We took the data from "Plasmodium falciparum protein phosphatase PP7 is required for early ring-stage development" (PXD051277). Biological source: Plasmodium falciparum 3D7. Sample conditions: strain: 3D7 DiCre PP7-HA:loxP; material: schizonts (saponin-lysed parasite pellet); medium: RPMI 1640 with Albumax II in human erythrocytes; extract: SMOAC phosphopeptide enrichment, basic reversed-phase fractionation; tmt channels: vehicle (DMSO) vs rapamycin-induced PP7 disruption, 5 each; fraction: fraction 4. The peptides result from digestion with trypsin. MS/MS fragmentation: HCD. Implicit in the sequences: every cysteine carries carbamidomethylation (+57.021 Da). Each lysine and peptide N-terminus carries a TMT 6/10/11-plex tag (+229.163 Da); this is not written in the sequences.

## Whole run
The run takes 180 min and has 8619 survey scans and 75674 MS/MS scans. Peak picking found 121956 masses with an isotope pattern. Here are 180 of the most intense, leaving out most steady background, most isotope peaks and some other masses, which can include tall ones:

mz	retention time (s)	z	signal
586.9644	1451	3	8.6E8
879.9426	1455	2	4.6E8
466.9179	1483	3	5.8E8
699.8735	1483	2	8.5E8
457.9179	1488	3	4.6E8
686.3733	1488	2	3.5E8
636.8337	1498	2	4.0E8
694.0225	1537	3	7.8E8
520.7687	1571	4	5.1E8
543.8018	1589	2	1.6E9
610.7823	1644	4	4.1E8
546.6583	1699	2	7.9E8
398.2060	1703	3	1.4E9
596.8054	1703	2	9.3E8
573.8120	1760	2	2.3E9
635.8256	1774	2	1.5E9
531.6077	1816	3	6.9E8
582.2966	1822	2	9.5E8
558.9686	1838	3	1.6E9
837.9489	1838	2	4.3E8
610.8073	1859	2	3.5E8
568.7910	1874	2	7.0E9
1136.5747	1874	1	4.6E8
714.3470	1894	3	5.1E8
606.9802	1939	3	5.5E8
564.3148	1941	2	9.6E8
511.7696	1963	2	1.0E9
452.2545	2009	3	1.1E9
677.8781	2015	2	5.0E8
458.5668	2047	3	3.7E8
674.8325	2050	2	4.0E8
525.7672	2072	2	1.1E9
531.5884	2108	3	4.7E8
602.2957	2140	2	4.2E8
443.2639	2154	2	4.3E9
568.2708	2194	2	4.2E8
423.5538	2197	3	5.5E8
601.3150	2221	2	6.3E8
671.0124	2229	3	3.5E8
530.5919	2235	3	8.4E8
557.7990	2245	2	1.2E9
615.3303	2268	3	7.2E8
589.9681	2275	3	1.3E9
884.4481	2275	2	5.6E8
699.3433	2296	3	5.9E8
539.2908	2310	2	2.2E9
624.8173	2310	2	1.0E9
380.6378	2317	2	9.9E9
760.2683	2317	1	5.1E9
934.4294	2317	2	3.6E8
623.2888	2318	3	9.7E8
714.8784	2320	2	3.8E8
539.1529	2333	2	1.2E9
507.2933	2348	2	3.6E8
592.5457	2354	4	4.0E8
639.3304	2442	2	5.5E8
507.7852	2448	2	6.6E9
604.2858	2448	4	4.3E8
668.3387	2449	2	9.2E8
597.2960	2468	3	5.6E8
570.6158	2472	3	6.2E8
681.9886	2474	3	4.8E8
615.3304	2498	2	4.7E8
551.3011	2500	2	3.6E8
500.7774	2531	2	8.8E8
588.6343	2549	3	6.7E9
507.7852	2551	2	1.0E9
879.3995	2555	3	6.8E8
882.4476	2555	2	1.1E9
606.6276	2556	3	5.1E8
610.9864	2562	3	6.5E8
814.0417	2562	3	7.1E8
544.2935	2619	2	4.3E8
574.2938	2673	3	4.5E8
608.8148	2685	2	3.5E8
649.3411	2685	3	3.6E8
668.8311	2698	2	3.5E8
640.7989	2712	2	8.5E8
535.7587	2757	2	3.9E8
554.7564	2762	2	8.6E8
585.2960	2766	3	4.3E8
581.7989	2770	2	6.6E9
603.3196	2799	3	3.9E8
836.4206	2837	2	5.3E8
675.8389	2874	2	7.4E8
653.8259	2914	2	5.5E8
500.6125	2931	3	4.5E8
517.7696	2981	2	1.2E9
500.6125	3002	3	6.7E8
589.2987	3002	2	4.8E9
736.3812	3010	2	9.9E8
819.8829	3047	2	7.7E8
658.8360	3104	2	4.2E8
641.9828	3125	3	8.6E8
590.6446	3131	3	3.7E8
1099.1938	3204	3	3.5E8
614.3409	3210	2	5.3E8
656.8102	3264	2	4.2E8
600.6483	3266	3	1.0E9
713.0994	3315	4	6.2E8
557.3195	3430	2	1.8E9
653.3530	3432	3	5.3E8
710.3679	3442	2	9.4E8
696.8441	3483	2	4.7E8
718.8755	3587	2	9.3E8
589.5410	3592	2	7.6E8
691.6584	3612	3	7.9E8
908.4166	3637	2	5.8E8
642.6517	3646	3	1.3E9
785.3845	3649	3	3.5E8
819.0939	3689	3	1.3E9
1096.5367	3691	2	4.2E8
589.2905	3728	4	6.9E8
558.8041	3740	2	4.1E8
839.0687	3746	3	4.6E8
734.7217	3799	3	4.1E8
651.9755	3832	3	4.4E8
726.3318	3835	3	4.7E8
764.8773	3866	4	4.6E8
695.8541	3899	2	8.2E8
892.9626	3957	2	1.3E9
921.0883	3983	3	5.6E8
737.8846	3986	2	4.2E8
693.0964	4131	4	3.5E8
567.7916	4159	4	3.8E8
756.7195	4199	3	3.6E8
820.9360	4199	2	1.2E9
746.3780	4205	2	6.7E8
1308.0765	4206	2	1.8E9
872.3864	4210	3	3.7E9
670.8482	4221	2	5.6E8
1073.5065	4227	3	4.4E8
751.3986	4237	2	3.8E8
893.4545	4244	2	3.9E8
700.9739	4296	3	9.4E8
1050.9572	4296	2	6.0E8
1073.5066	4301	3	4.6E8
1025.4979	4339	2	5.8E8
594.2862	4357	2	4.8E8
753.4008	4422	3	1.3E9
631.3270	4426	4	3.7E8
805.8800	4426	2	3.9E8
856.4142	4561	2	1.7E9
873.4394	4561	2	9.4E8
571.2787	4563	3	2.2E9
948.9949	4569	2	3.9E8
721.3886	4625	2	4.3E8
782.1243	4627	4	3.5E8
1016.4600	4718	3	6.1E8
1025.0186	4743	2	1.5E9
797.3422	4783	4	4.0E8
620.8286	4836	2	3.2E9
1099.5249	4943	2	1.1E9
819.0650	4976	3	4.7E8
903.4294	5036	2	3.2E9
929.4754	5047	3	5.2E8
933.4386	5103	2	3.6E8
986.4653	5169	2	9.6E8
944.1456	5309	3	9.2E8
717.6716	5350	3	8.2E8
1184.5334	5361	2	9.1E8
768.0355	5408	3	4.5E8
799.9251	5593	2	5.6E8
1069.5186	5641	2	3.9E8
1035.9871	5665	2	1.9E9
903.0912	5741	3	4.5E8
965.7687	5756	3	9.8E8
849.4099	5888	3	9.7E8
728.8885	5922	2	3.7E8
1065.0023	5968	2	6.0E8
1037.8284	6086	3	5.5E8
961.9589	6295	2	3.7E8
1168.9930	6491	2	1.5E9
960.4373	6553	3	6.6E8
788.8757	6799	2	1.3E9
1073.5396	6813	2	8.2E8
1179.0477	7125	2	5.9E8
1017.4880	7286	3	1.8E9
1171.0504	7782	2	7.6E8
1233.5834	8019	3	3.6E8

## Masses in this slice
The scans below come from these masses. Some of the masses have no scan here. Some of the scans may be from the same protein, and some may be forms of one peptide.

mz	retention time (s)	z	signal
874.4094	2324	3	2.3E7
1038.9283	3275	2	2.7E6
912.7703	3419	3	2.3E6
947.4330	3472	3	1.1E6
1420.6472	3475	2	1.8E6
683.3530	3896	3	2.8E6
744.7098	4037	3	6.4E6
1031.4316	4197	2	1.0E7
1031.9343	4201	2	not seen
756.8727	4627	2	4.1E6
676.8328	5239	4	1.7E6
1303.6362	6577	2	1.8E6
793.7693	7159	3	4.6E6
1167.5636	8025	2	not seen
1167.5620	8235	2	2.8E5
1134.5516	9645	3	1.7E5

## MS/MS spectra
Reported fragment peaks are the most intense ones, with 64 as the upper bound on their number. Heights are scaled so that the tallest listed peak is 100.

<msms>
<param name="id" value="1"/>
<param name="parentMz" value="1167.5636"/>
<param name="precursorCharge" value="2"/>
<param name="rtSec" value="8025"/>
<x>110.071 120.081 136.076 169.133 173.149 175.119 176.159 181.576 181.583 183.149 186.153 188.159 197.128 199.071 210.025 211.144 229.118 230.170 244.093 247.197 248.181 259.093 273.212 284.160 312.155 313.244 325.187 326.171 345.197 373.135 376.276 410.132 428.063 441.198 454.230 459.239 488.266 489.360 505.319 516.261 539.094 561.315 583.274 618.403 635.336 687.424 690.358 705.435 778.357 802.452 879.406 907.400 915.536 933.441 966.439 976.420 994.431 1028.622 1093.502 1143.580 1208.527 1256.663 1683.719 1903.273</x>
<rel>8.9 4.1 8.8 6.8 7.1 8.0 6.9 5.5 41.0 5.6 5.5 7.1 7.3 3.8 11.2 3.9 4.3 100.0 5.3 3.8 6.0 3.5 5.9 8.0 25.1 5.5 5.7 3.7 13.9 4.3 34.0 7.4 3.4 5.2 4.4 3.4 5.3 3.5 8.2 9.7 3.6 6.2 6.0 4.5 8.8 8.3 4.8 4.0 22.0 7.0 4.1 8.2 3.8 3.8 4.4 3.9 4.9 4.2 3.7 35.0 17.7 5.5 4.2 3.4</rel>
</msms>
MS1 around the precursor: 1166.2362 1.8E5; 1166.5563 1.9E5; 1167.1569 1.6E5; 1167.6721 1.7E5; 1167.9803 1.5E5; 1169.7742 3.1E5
Assignments: 376.276 is y1 +K; 505.319 is y2 +E; 618.403 is y3 +L; 345.197 is b1 +D; 516.261 is b3 +GN; 778.357 is b5 +FD; 907.400 is b6 +E; 994.431 is b7 +S; 1093.502 is b8 +V; 1208.527 is b9 +D; 687.424 is y4-H3PO4; 802.452 is y5-H3PO4; 915.536 is y6-H3PO4; 1028.622 is y7-H3PO4; 976.420 is b7-H2O; 488.266 is a3; 879.406 is a6; 966.439 is a7; 410.132 is int(S(+79.97)LE); 120.081 is F immonium; 230.170 is whole tag
Sequences that fit:
#1 DGNFDESVDLLDS(+79.97)LEK [firm, 99%]

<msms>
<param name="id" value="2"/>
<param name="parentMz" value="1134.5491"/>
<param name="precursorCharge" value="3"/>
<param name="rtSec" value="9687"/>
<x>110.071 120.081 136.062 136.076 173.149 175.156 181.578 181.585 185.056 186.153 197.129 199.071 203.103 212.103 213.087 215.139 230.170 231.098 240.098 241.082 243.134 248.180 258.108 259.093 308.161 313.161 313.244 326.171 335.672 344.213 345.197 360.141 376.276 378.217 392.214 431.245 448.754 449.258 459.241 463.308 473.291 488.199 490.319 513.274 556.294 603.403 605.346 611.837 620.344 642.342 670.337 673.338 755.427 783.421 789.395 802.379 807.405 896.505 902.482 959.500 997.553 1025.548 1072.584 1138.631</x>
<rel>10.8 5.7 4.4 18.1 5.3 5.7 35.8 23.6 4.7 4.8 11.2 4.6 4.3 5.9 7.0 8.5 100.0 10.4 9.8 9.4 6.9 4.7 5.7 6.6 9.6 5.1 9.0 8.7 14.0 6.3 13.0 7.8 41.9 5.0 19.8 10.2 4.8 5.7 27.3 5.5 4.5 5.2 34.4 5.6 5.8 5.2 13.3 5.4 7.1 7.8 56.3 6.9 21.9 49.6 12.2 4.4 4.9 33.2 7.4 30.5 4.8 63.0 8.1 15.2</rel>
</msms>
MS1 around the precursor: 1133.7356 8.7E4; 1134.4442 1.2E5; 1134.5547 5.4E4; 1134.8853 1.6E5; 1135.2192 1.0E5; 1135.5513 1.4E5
Assignments: 376.276 is y1 +K; 490.319 is y2 +N; 605.346 is y3 +D; 345.197 is b1 +D; 459.241 is b2 +N; 556.294 is b3 +P; 670.337 is b4 +N; 783.421 is b5 +I; 896.505 is b6 +L; 1025.548 is b7 +E; 1138.631 is b8 +I; 473.291 is y2-NH3; 789.395 is y5-H3PO4; 902.482 is y6-H3PO4; 959.500 is y7-H3PO4; 1072.584 is y8-H3PO4; 431.245 is a2; 642.342 is a4; 755.427 is a5; 997.553 is a7; 197.129 is int(IT-H2O); 203.103 is int(TE-CO); 212.103 is int(NP); 213.087 is int(TE-H2O); 215.139 is int(IT); 231.098 is int(TE); 240.098 is int(EQ-H2O); 241.082 is int(EE-H2O); 243.134 is int(LE); 258.108 is int(EQ); 259.093 is int(EE); 360.141 is int(TEE); 488.199 is int(TEEQ); 136.076 is Y immonium; 230.170 is whole tag
Sequences that fit:
#1 DNPNILEITEEQIYNSELGIS(+79.97)DDNK [firm, 99%]

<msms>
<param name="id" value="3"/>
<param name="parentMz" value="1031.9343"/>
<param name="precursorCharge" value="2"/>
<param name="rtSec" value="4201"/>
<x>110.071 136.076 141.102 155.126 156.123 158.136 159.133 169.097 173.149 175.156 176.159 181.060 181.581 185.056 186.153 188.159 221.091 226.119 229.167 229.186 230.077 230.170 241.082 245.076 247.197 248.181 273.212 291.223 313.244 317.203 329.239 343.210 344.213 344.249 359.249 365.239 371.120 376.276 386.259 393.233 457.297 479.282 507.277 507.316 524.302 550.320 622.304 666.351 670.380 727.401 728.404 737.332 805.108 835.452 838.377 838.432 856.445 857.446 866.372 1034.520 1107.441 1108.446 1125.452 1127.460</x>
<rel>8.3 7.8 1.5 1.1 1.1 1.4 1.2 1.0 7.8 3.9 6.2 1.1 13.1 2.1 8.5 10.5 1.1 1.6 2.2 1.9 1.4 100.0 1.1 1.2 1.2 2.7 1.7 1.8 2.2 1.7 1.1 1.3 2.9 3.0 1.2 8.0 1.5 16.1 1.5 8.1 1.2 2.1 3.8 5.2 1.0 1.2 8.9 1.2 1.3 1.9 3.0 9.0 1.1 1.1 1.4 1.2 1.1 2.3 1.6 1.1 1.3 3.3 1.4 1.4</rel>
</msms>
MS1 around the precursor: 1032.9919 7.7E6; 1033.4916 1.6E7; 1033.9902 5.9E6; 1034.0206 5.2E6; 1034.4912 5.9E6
Assignments: 376.276 is y1 +K; 507.316 is y2 +M; 670.380 is y3 +Y; 727.401 is y4 +G; 856.445 is y5 +E; 393.233 is b1 +Y; 507.277 is b2 +N; 622.304 is b3 +D; 737.332 is b4 +D; 866.372 is b5 +E; 359.249 is y1-NH3; 838.432 is y5-H2O; 1107.441 is b8-H3PO4; 365.239 is a1; 479.282 is a2; 838.377 is a5; 136.076 is Y immonium; 230.170 is whole tag; 728.404 is y4 isotope; 857.446 is y5 isotope; 1108.446 is b8-H3PO4 isotope
Sequences that fit:
#1 YNDDEGS(+79.97)DEGYMK picked at isotope +2 [firm, 99%]

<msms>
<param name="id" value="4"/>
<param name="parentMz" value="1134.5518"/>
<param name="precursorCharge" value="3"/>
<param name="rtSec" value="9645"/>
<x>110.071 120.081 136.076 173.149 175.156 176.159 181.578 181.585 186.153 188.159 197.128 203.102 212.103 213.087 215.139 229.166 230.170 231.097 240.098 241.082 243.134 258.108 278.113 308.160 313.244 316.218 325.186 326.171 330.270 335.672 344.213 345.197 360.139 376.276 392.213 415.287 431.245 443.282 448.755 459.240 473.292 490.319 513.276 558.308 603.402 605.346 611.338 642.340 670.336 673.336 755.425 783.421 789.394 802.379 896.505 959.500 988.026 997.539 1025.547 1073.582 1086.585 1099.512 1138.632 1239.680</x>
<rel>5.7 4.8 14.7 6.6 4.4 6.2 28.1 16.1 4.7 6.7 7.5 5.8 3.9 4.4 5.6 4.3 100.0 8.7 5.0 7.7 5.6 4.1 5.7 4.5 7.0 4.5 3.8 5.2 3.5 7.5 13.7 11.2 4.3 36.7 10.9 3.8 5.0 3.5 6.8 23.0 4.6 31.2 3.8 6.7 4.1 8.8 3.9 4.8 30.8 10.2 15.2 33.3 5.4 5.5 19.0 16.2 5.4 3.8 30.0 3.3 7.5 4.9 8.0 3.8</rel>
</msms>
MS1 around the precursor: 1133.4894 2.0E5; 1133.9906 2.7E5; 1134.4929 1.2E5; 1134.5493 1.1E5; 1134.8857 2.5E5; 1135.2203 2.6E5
Same precursor as scan 2. Shared peaks include scan 2's b4, b5, b6, b7, b8, y1, y2 and y3.
Assignments: 376.276 is y1 +K; 490.319 is y2 +N; 605.346 is y3 +D; 345.197 is b1 +D; 459.240 is b2 +N; 670.336 is b4 +PN; 783.421 is b5 +I; 896.505 is b6 +L; 1025.547 is b7 +E; 1138.632 is b8 +I; 1239.680 is b9 +T; 473.292 is y2-NH3; 789.394 is y5-H3PO4; 959.500 is y7-H3PO4; 431.245 is a2; 642.340 is a4; 755.425 is a5; 197.128 is int(IT-H2O); 203.102 is int(TE-CO); 212.103 is int(NP); 213.087 is int(TE-H2O); 215.139 is int(IT); 231.097 is int(TE); 240.098 is int(EQ-H2O); 243.134 is int(LE); 258.108 is int(EQ); 278.113 is int(YN); 325.186 is int(PNI); 360.139 is int(TEE); 136.076 is Y immonium; 230.170 is whole tag
Sequences that fit:
#1 DNPNILEITEEQIYNSELGIS(+79.97)DDNK [firm, 98%]

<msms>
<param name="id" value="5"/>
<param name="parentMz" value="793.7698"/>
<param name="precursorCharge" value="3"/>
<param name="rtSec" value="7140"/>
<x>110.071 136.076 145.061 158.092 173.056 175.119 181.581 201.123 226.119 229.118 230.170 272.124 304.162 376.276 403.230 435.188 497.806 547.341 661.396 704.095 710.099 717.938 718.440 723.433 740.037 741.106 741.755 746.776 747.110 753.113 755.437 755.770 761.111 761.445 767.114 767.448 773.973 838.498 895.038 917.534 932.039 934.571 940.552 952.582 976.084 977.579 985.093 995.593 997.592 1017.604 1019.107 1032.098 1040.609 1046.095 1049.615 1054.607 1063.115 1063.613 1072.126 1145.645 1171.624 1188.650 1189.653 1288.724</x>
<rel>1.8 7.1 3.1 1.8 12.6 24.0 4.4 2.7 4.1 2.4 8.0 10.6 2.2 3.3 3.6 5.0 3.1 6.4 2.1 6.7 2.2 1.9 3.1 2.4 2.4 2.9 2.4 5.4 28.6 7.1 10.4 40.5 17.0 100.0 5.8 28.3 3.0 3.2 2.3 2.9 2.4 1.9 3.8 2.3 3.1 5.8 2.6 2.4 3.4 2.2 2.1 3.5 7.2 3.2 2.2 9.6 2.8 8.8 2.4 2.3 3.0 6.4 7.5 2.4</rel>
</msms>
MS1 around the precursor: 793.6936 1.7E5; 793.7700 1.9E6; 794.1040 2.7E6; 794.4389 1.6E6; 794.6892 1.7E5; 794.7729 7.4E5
Assignments: -
Sequences that fit: no peptide assigned

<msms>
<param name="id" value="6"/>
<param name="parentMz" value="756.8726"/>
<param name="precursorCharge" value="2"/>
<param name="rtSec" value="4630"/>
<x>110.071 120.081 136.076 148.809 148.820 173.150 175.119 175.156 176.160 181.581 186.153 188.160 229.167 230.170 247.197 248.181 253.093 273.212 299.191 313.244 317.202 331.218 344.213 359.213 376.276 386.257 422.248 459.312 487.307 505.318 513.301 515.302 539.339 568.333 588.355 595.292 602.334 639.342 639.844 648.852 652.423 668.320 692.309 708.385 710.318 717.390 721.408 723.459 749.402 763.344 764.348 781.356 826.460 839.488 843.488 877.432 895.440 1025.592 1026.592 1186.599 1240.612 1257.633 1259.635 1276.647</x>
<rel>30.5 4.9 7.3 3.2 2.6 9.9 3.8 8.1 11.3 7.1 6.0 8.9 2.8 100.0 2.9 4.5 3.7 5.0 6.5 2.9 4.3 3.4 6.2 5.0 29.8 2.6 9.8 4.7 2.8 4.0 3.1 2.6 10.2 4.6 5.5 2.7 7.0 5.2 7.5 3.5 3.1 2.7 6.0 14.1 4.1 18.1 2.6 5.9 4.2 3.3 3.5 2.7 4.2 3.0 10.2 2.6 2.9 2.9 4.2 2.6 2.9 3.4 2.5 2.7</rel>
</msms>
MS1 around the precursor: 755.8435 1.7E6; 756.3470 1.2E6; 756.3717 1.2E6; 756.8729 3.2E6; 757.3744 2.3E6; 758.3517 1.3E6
Assignments: 376.276 is y1 +K; 539.339 is y2 +Y; 652.423 is y3 +I; 723.459 is y4 +A; 692.309 is b4-H3PO4; 763.344 is b5-H3PO4; 136.076 is Y immonium; 230.170 is whole tag
Sequences that fit:
#1 S(+79.97)YDDAIYK [fair, 75%]
#2 SYDDAIY(+79.97)K [speculative, 10%]
#3 another sequence or form [speculative, 15%]
Localization is not certain.

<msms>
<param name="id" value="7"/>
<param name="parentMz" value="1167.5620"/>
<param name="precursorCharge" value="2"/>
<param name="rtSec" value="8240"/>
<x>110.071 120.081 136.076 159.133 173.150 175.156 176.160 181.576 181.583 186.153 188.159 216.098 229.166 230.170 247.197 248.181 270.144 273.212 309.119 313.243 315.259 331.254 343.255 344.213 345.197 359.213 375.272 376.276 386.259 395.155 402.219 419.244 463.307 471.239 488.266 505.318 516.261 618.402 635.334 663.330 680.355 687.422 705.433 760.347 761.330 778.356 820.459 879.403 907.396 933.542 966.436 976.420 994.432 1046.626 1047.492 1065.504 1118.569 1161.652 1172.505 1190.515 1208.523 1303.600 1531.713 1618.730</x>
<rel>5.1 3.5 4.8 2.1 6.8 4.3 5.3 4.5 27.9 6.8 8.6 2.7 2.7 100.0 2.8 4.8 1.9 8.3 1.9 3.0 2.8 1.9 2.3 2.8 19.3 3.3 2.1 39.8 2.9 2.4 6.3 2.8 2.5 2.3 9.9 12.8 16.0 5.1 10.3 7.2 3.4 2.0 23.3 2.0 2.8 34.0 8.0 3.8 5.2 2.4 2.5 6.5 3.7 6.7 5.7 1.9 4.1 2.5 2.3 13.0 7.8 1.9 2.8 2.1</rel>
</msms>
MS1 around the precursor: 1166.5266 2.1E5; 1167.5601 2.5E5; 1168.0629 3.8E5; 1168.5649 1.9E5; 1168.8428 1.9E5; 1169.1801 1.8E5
Same precursor as scan 1, but 4 min later. A modification may sit on another residue here, which would move the fragments between the two sites. Recurring here: scan 1's b1, b3, b5, b6, y1, y2 and y3.
Assignments: 376.276 is y1 +K; 505.318 is y2 +E; 618.402 is y3 +L; 705.433 is y4 +S; 820.459 is y5 +D; 933.542 is y6 +L; 1046.626 is y7 +L; 1161.652 is y8 +D; 345.197 is b1 +D; 402.219 is b2 +G; 516.261 is b3 +N; 663.330 is b4 +F; 778.356 is b5 +D; 907.396 is b6 +E; 687.422 is y4-H2O; 760.347 is b5-H2O; 761.330 is b5-NH3; 976.420 is b7-H3PO4; 1190.515 is b9-H3PO4; 1303.600 is b10-H3PO4; 1531.713 is b12-H3PO4; 1618.730 is b13-H3PO4; 488.266 is a3; 635.334 is a4; 879.403 is a6; 1118.569 is p-H3PO4²⁺; 120.081 is F immonium; 230.170 is whole tag
Sequences that fit:
#1 DGNFDES(+79.97)VDLLDSLEK [firm, 99%]

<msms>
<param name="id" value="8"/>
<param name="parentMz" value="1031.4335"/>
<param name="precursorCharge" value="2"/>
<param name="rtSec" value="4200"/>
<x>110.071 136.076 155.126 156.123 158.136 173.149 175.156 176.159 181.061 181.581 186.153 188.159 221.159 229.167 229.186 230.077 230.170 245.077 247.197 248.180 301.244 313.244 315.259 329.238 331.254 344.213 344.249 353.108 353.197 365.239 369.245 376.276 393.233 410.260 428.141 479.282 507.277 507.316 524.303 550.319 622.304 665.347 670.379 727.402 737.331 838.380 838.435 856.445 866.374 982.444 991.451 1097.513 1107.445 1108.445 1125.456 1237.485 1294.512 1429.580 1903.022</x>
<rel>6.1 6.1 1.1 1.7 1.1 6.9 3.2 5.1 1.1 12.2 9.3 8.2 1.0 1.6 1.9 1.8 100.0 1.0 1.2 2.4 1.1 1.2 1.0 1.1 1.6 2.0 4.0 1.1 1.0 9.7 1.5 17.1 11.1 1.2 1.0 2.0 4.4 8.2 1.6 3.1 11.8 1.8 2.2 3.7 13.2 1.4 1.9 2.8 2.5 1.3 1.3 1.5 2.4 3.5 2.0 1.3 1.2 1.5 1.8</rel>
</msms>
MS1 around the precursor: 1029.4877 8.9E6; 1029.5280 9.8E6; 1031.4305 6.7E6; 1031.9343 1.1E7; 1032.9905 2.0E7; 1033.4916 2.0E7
Assignments: 376.276 is y1 +K; 507.316 is y2 +M; 670.379 is y3 +Y; 727.402 is y4 +G; 856.445 is y5 +E; 393.233 is b1 +Y; 507.277 is b2 +N; 622.304 is b3 +D; 737.331 is b4 +D; 866.374 is b5 +E; 838.435 is y5-H2O; 1097.513 is y8-H3PO4; 1107.445 is b8-H3PO4; 365.239 is a1; 479.282 is a2; 838.380 is a5; 136.076 is Y immonium; 230.170 is whole tag; 1108.445 is b8-H3PO4 isotope
Sequences that fit:
#1 YNDDEGS(+79.97)DEGYMK picked at isotope +1 [firm, 99%]

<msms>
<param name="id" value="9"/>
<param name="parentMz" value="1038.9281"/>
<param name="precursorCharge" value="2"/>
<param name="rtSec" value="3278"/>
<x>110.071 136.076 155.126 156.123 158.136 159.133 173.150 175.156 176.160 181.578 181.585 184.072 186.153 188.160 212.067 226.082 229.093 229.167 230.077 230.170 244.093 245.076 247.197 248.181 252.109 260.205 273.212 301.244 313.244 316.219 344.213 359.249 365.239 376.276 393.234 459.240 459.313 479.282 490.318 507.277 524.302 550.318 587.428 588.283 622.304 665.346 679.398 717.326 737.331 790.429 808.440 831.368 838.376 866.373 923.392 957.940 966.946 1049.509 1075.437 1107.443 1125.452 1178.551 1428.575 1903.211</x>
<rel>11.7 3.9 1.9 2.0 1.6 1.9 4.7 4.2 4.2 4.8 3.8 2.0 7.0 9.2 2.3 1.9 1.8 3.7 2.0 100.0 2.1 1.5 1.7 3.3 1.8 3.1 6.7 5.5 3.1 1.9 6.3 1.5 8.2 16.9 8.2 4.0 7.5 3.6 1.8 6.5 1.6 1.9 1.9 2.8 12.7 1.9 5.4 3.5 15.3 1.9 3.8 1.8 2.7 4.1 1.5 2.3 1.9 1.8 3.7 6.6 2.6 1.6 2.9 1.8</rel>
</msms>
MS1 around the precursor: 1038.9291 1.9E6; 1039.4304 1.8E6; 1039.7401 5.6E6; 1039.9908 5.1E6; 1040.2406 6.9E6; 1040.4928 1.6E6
Assignments: 376.276 is y1 +K; 393.234 is b1 +Y; 507.277 is b2 +N; 622.304 is b3 +D; 737.331 is b4 +D; 866.373 is b5 +E; 923.392 is b6 +G; 1125.452 is b8 +SD; 359.249 is y1-NH3; 459.313 is y2-CH4SO; 1107.443 is b8-H2O; 365.239 is a1; 479.282 is a2; 838.376 is a5; 136.076 is Y immonium; 230.170 is whole tag
Sequences that fit:
#1 YNDDEGSDEGY(+79.97)M(+15.99)K [fair, 80%]
#2 YNDDEGS(+79.97)DEGYM(+15.99)K [speculative, 15%]
Localization is not certain.

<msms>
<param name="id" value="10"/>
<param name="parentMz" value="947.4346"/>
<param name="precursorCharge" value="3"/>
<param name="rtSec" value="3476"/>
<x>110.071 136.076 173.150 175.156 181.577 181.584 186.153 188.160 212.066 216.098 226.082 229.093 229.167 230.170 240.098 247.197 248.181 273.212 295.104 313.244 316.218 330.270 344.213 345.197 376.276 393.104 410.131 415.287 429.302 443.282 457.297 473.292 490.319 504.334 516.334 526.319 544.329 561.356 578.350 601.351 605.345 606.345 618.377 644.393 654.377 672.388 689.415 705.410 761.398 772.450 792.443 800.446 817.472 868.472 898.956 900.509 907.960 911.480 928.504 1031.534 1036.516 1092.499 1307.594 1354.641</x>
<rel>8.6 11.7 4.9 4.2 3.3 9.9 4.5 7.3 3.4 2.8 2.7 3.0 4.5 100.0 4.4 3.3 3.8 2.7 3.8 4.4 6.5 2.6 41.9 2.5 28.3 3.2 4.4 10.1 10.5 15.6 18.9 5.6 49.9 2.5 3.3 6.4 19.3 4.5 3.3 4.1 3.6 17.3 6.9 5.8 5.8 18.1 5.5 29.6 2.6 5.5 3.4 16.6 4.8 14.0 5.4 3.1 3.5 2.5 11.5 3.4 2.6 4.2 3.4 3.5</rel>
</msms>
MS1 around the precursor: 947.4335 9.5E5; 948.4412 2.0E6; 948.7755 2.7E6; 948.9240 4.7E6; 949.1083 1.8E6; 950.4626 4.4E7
Assignments: 376.276 is y1 +K; 490.319 is y2 +N; 618.377 is y3 +Q; 705.410 is y4 +S; 868.472 is y5 +Y; 1031.534 is y6 +Y; 344.213 is b1 +N; 457.297 is b2 +L; 544.329 is b3 +S; 672.388 is b4 +Q; 800.446 is b5 +Q; 928.504 is b6 +Q; 473.292 is y2-NH3; 601.351 is y3-NH3; 526.319 is b3-H2O; 654.377 is b4-H2O; 911.480 is b6-NH3; 316.218 is a1; 429.302 is a2; 516.334 is a3; 644.393 is a4; 772.450 is a5; 900.509 is a6; 216.098 is int(SQ); 229.093 is int(NN); 136.076 is Y immonium; 230.170 is whole tag
Sequences that fit:
#1 NLSQQQQS(+79.97)NDENNYYSQNK [firm, 98%]

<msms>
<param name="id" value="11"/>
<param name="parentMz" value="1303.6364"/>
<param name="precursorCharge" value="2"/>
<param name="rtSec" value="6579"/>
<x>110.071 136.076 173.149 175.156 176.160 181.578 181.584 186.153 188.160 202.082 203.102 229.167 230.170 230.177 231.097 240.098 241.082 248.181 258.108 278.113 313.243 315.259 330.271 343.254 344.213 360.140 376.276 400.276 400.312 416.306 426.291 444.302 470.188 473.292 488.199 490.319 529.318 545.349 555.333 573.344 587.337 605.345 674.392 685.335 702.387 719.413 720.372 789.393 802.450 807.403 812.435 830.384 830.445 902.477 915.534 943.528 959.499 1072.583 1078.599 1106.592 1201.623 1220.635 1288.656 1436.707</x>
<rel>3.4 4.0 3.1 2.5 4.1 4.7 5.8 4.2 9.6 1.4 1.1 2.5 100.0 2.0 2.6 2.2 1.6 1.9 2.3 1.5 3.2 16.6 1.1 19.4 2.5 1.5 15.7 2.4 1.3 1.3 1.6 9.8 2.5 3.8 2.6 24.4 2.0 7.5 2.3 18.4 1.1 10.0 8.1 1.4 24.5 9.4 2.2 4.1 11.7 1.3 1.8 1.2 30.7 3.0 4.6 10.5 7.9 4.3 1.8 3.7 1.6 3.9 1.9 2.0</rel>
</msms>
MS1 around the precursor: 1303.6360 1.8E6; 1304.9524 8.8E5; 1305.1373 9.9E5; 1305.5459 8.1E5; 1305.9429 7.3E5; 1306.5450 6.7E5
Compared with scan 2, the neutral mass is about 795.37 Da lighter. Shared peaks include that scan's y1, y2 and y3. Shifted by that mass: scan 2's b8 to 343.254 (b1 here).
Assignments: 376.276 is y1 +K; 490.319 is y2 +N; 605.345 is y3 +D; 720.372 is y4 +D; 343.254 is b1 +I; 444.302 is b2 +T; 573.344 is b3 +E; 702.387 is b4 +E; 830.445 is b5 +Q; 943.528 is b6 +I; 1106.592 is b7 +Y; 1220.635 is b8 +N; 1436.707 is b10 +SE; 473.292 is y2-NH3; 587.337 is y3-H2O; 789.393 is y5-H3PO4; 902.477 is y6-H3PO4; 959.499 is y7-H3PO4; 1072.583 is y8-H3PO4; 1201.623 is y9-H3PO4; 1288.656 is y10-H3PO4; 426.291 is b2-H2O; 555.333 is b3-H2O; 812.435 is b5-H2O; 315.259 is a1; 416.306 is a2; 545.349 is a3; 674.392 is a4; 802.450 is a5; 915.534 is a6; 1078.599 is a7; 202.082 is int(NS); 203.102 is int(TE-CO); 231.097 is int(TE); 240.098 is int(EQ-H2O); 258.108 is int(EQ); 278.113 is int(YN); 360.140 is int(TEE); 488.199 is int(TEEQ); 136.076 is Y immonium; 230.170 is whole tag
Sequences that fit:
#1 ITEEQIYNSELGIS(+79.97)DDNK [firm, 99%]

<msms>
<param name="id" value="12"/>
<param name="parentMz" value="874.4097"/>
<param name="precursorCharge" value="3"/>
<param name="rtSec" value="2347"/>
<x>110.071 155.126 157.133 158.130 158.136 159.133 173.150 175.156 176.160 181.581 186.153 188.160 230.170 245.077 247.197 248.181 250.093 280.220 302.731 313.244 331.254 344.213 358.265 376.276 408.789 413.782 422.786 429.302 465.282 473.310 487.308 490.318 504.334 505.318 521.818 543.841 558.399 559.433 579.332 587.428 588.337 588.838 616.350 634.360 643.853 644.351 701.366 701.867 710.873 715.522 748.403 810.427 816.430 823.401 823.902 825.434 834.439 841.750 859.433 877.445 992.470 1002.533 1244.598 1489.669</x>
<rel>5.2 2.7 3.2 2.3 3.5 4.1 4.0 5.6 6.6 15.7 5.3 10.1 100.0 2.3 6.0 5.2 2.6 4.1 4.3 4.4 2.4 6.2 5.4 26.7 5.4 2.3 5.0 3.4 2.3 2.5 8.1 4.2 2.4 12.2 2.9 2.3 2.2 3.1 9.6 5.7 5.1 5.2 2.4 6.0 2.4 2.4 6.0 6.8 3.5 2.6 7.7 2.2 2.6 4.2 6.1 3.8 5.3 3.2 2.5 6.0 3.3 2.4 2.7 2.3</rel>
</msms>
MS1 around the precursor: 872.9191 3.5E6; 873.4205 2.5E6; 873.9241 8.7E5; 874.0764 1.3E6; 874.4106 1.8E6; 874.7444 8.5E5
Assignments: -
Sequences that fit: not identified

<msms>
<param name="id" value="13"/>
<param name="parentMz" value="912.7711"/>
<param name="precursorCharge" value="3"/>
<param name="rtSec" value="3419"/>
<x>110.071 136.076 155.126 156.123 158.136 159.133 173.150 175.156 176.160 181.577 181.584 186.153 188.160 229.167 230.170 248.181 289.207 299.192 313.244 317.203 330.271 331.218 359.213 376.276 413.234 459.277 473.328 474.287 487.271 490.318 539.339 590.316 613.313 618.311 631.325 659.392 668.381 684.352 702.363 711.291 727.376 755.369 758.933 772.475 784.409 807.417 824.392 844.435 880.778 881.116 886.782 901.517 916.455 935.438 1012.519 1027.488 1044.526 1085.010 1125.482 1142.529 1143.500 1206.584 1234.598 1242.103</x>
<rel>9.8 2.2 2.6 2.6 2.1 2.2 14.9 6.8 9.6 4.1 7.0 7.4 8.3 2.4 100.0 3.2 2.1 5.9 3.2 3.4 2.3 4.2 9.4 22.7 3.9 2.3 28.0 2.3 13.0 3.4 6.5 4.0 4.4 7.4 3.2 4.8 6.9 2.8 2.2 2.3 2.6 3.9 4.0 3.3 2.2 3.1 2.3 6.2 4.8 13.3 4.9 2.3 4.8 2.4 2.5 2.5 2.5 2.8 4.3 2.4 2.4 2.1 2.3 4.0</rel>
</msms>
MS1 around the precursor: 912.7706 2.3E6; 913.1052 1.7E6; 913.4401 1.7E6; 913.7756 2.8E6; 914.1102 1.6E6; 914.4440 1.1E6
Assignments: 376.276 is y1 +K; 539.339 is y2 +Y; 668.381 is y3 +E; 711.291 is b4; 413.234 is b2-H3PO4; 613.313 is b4-H3PO4; 684.352 is b5-H3PO4; 136.076 is Y immonium; 230.170 is whole tag
Sequences that fit:
#1 S(+79.97)NAEALNDNKNDEDEYK [good, 90%]

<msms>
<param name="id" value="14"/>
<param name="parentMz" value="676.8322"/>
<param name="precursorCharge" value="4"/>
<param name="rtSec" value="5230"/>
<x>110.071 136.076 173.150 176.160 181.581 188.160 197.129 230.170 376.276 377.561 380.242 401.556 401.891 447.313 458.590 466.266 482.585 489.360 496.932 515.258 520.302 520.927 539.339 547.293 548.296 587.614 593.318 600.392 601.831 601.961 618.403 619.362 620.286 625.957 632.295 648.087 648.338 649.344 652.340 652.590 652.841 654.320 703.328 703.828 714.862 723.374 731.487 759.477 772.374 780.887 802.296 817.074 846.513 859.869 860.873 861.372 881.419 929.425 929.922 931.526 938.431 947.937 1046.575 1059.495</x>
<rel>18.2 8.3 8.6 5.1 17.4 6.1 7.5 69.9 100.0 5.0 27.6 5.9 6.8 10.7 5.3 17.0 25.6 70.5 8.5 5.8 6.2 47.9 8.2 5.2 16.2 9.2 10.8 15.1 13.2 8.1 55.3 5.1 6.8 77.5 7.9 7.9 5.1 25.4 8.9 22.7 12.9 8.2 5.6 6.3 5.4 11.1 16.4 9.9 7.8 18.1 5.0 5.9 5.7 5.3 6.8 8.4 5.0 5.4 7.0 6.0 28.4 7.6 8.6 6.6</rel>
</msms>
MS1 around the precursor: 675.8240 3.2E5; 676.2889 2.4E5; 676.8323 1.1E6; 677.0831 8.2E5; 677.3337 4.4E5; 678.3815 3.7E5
Assignments: 376.276 is y1 +K; 489.360 is y2 +L; 618.403 is y3 +E; 731.487 is y4 +I; 846.513 is y5 +D; 759.477 is b3 +GKD; 380.242 is b3²⁺; 931.526 is b5 +GD; 466.266 is b5²⁺; 601.831 is b7²⁺ +RD; 401.556 is b7³⁺; 723.374 is b9²⁺ +QD; 482.585 is b9³⁺; 780.887 is b10²⁺ +D; 520.927 is b10³⁺; 600.392 is y3-H2O; 1046.575 is y7-H3PO4; 593.318 is b7-NH3²⁺; 714.862 is b9-NH3²⁺; 772.374 is b10-NH3²⁺; 938.431 is b13-H3PO4²⁺; 1059.495 is b15-H3PO4²⁺; 652.340 is p-H3PO4⁴⁺; 230.170 is whole tag; 401.891 is b7³⁺ isotope; 652.590 is p-H3PO4⁴⁺ isotope; 652.841 is p-H3PO4⁴⁺ 2nd isotope
Sequences that fit:
#1 GKDGDRDQDDMS(+79.97)DIELK [firm, 99%]

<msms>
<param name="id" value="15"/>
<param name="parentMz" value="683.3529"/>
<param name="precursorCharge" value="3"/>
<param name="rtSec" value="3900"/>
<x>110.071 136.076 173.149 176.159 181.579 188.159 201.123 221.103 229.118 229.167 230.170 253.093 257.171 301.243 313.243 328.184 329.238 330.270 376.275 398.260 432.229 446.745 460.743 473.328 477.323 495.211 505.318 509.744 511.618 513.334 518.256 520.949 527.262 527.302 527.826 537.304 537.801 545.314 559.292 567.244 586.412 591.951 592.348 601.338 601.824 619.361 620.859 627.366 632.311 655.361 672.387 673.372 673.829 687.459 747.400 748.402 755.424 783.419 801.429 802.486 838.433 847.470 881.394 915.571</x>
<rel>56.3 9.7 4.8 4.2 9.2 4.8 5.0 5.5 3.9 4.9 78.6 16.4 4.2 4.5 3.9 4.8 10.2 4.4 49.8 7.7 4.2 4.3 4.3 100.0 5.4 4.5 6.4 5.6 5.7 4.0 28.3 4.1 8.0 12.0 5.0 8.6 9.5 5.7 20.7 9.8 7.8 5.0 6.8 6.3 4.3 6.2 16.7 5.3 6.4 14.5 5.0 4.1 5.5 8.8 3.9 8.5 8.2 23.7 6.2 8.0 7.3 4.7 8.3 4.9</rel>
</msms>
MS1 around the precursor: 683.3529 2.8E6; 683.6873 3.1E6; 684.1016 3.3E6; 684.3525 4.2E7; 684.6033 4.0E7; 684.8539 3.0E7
Assignments: 376.275 is y1 +K; 473.328 is y2 +P; 586.412 is y3 +L; 687.459 is y4 +T; 802.486 is y5 +D; 915.571 is y6 +I; 329.238 is b1 +V; 881.394 is b5; 567.244 is b7²⁺ +HD; 398.260 is b2-H3PO4; 527.302 is b3-H3PO4; 655.361 is b4-H3PO4; 783.419 is b5-H3PO4; 460.743 is b6-H3PO4²⁺; 518.256 is b7-H3PO4²⁺; 632.311 is b9-H3PO4²⁺; 301.243 is a1; 201.123 is int(DI-CO); 229.118 is int(DI); 253.093 is int(HD); 110.071 is H immonium; 230.170 is whole tag
Sequences that fit:
#1 VS(+79.97)EQQHDIDTLPK [firm, 99%]

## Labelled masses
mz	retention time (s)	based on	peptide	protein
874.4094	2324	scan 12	unlabelled	-
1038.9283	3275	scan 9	YNDDEGSDEGY(+79.97)M(+15.99)K (site uncertain)	rRNA (Cytosine-C(5))-methyltransferase, putative (Q8II69)
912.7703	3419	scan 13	S(+79.97)NAEALNDNKNDEDEYK	rRNA (Cytosine-C(5))-methyltransferase, putative (Q8II69)
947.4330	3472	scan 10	NLSQQQQS(+79.97)NDENNYYSQNK	RNA helicase (Q8IJ90)
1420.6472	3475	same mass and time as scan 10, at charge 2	NLSQQQQS(+79.97)NDENNYYSQNK	RNA helicase (Q8IJ90)
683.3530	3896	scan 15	VS(+79.97)EQQHDIDTLPK	ethanolamine-phosphate cytidylyltransferase (Q8IDM2)
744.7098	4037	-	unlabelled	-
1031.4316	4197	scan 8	YNDDEGS(+79.97)DEGYMK picked at isotope +1	rRNA (Cytosine-C(5))-methyltransferase, putative (Q8II69)
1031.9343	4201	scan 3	YNDDEGS(+79.97)DEGYMK picked at isotope +2	rRNA (Cytosine-C(5))-methyltransferase, putative (Q8II69)
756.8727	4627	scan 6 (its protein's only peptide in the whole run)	S(+79.97)YDDAIYK (site uncertain)	PPPDE domain-containing protein (C0H4C5) (rests on one peptide)
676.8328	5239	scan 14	GKDGDRDQDDMS(+79.97)DIELK	DNA-directed RNA polymerase subunit (Q8I410)
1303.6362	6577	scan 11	ITEEQIYNSELGIS(+79.97)DDNK	ethanolamine-phosphate cytidylyltransferase (Q8IDM2)
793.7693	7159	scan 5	unlabelled	-
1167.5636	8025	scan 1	DGNFDESVDLLDS(+79.97)LEK	DNA-directed RNA polymerase subunit (Q8I410)
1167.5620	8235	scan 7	DGNFDES(+79.97)VDLLDSLEK	DNA-directed RNA polymerase subunit (Q8I410)
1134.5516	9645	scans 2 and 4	DNPNILEITEEQIYNSELGIS(+79.97)DDNK	ethanolamine-phosphate cytidylyltransferase (Q8IDM2)

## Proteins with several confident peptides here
- Scans 1, 7 and 14: 2 peptides of DNA-directed RNA polymerase subunit (PF3D7_0509400, Q8I410). These scans cover residues 190-205 and 2373-2389 of its 2914 residues.
- Scans 2, 4, 11 and 15: 3 peptides of ethanolamine-phosphate cytidylyltransferase (PF3D7_1347700, Q8IDM2). These scans cover residues 336-360 and 363-375 of its 573 residues.
- Scans 3, 8, 9 and 13: 2 peptides of rRNA (Cytosine-C(5))-methyltransferase, putative (PF3D7_1129400, Q8II69). These scans cover residues 2-18 and 105-117 of its 634 residues.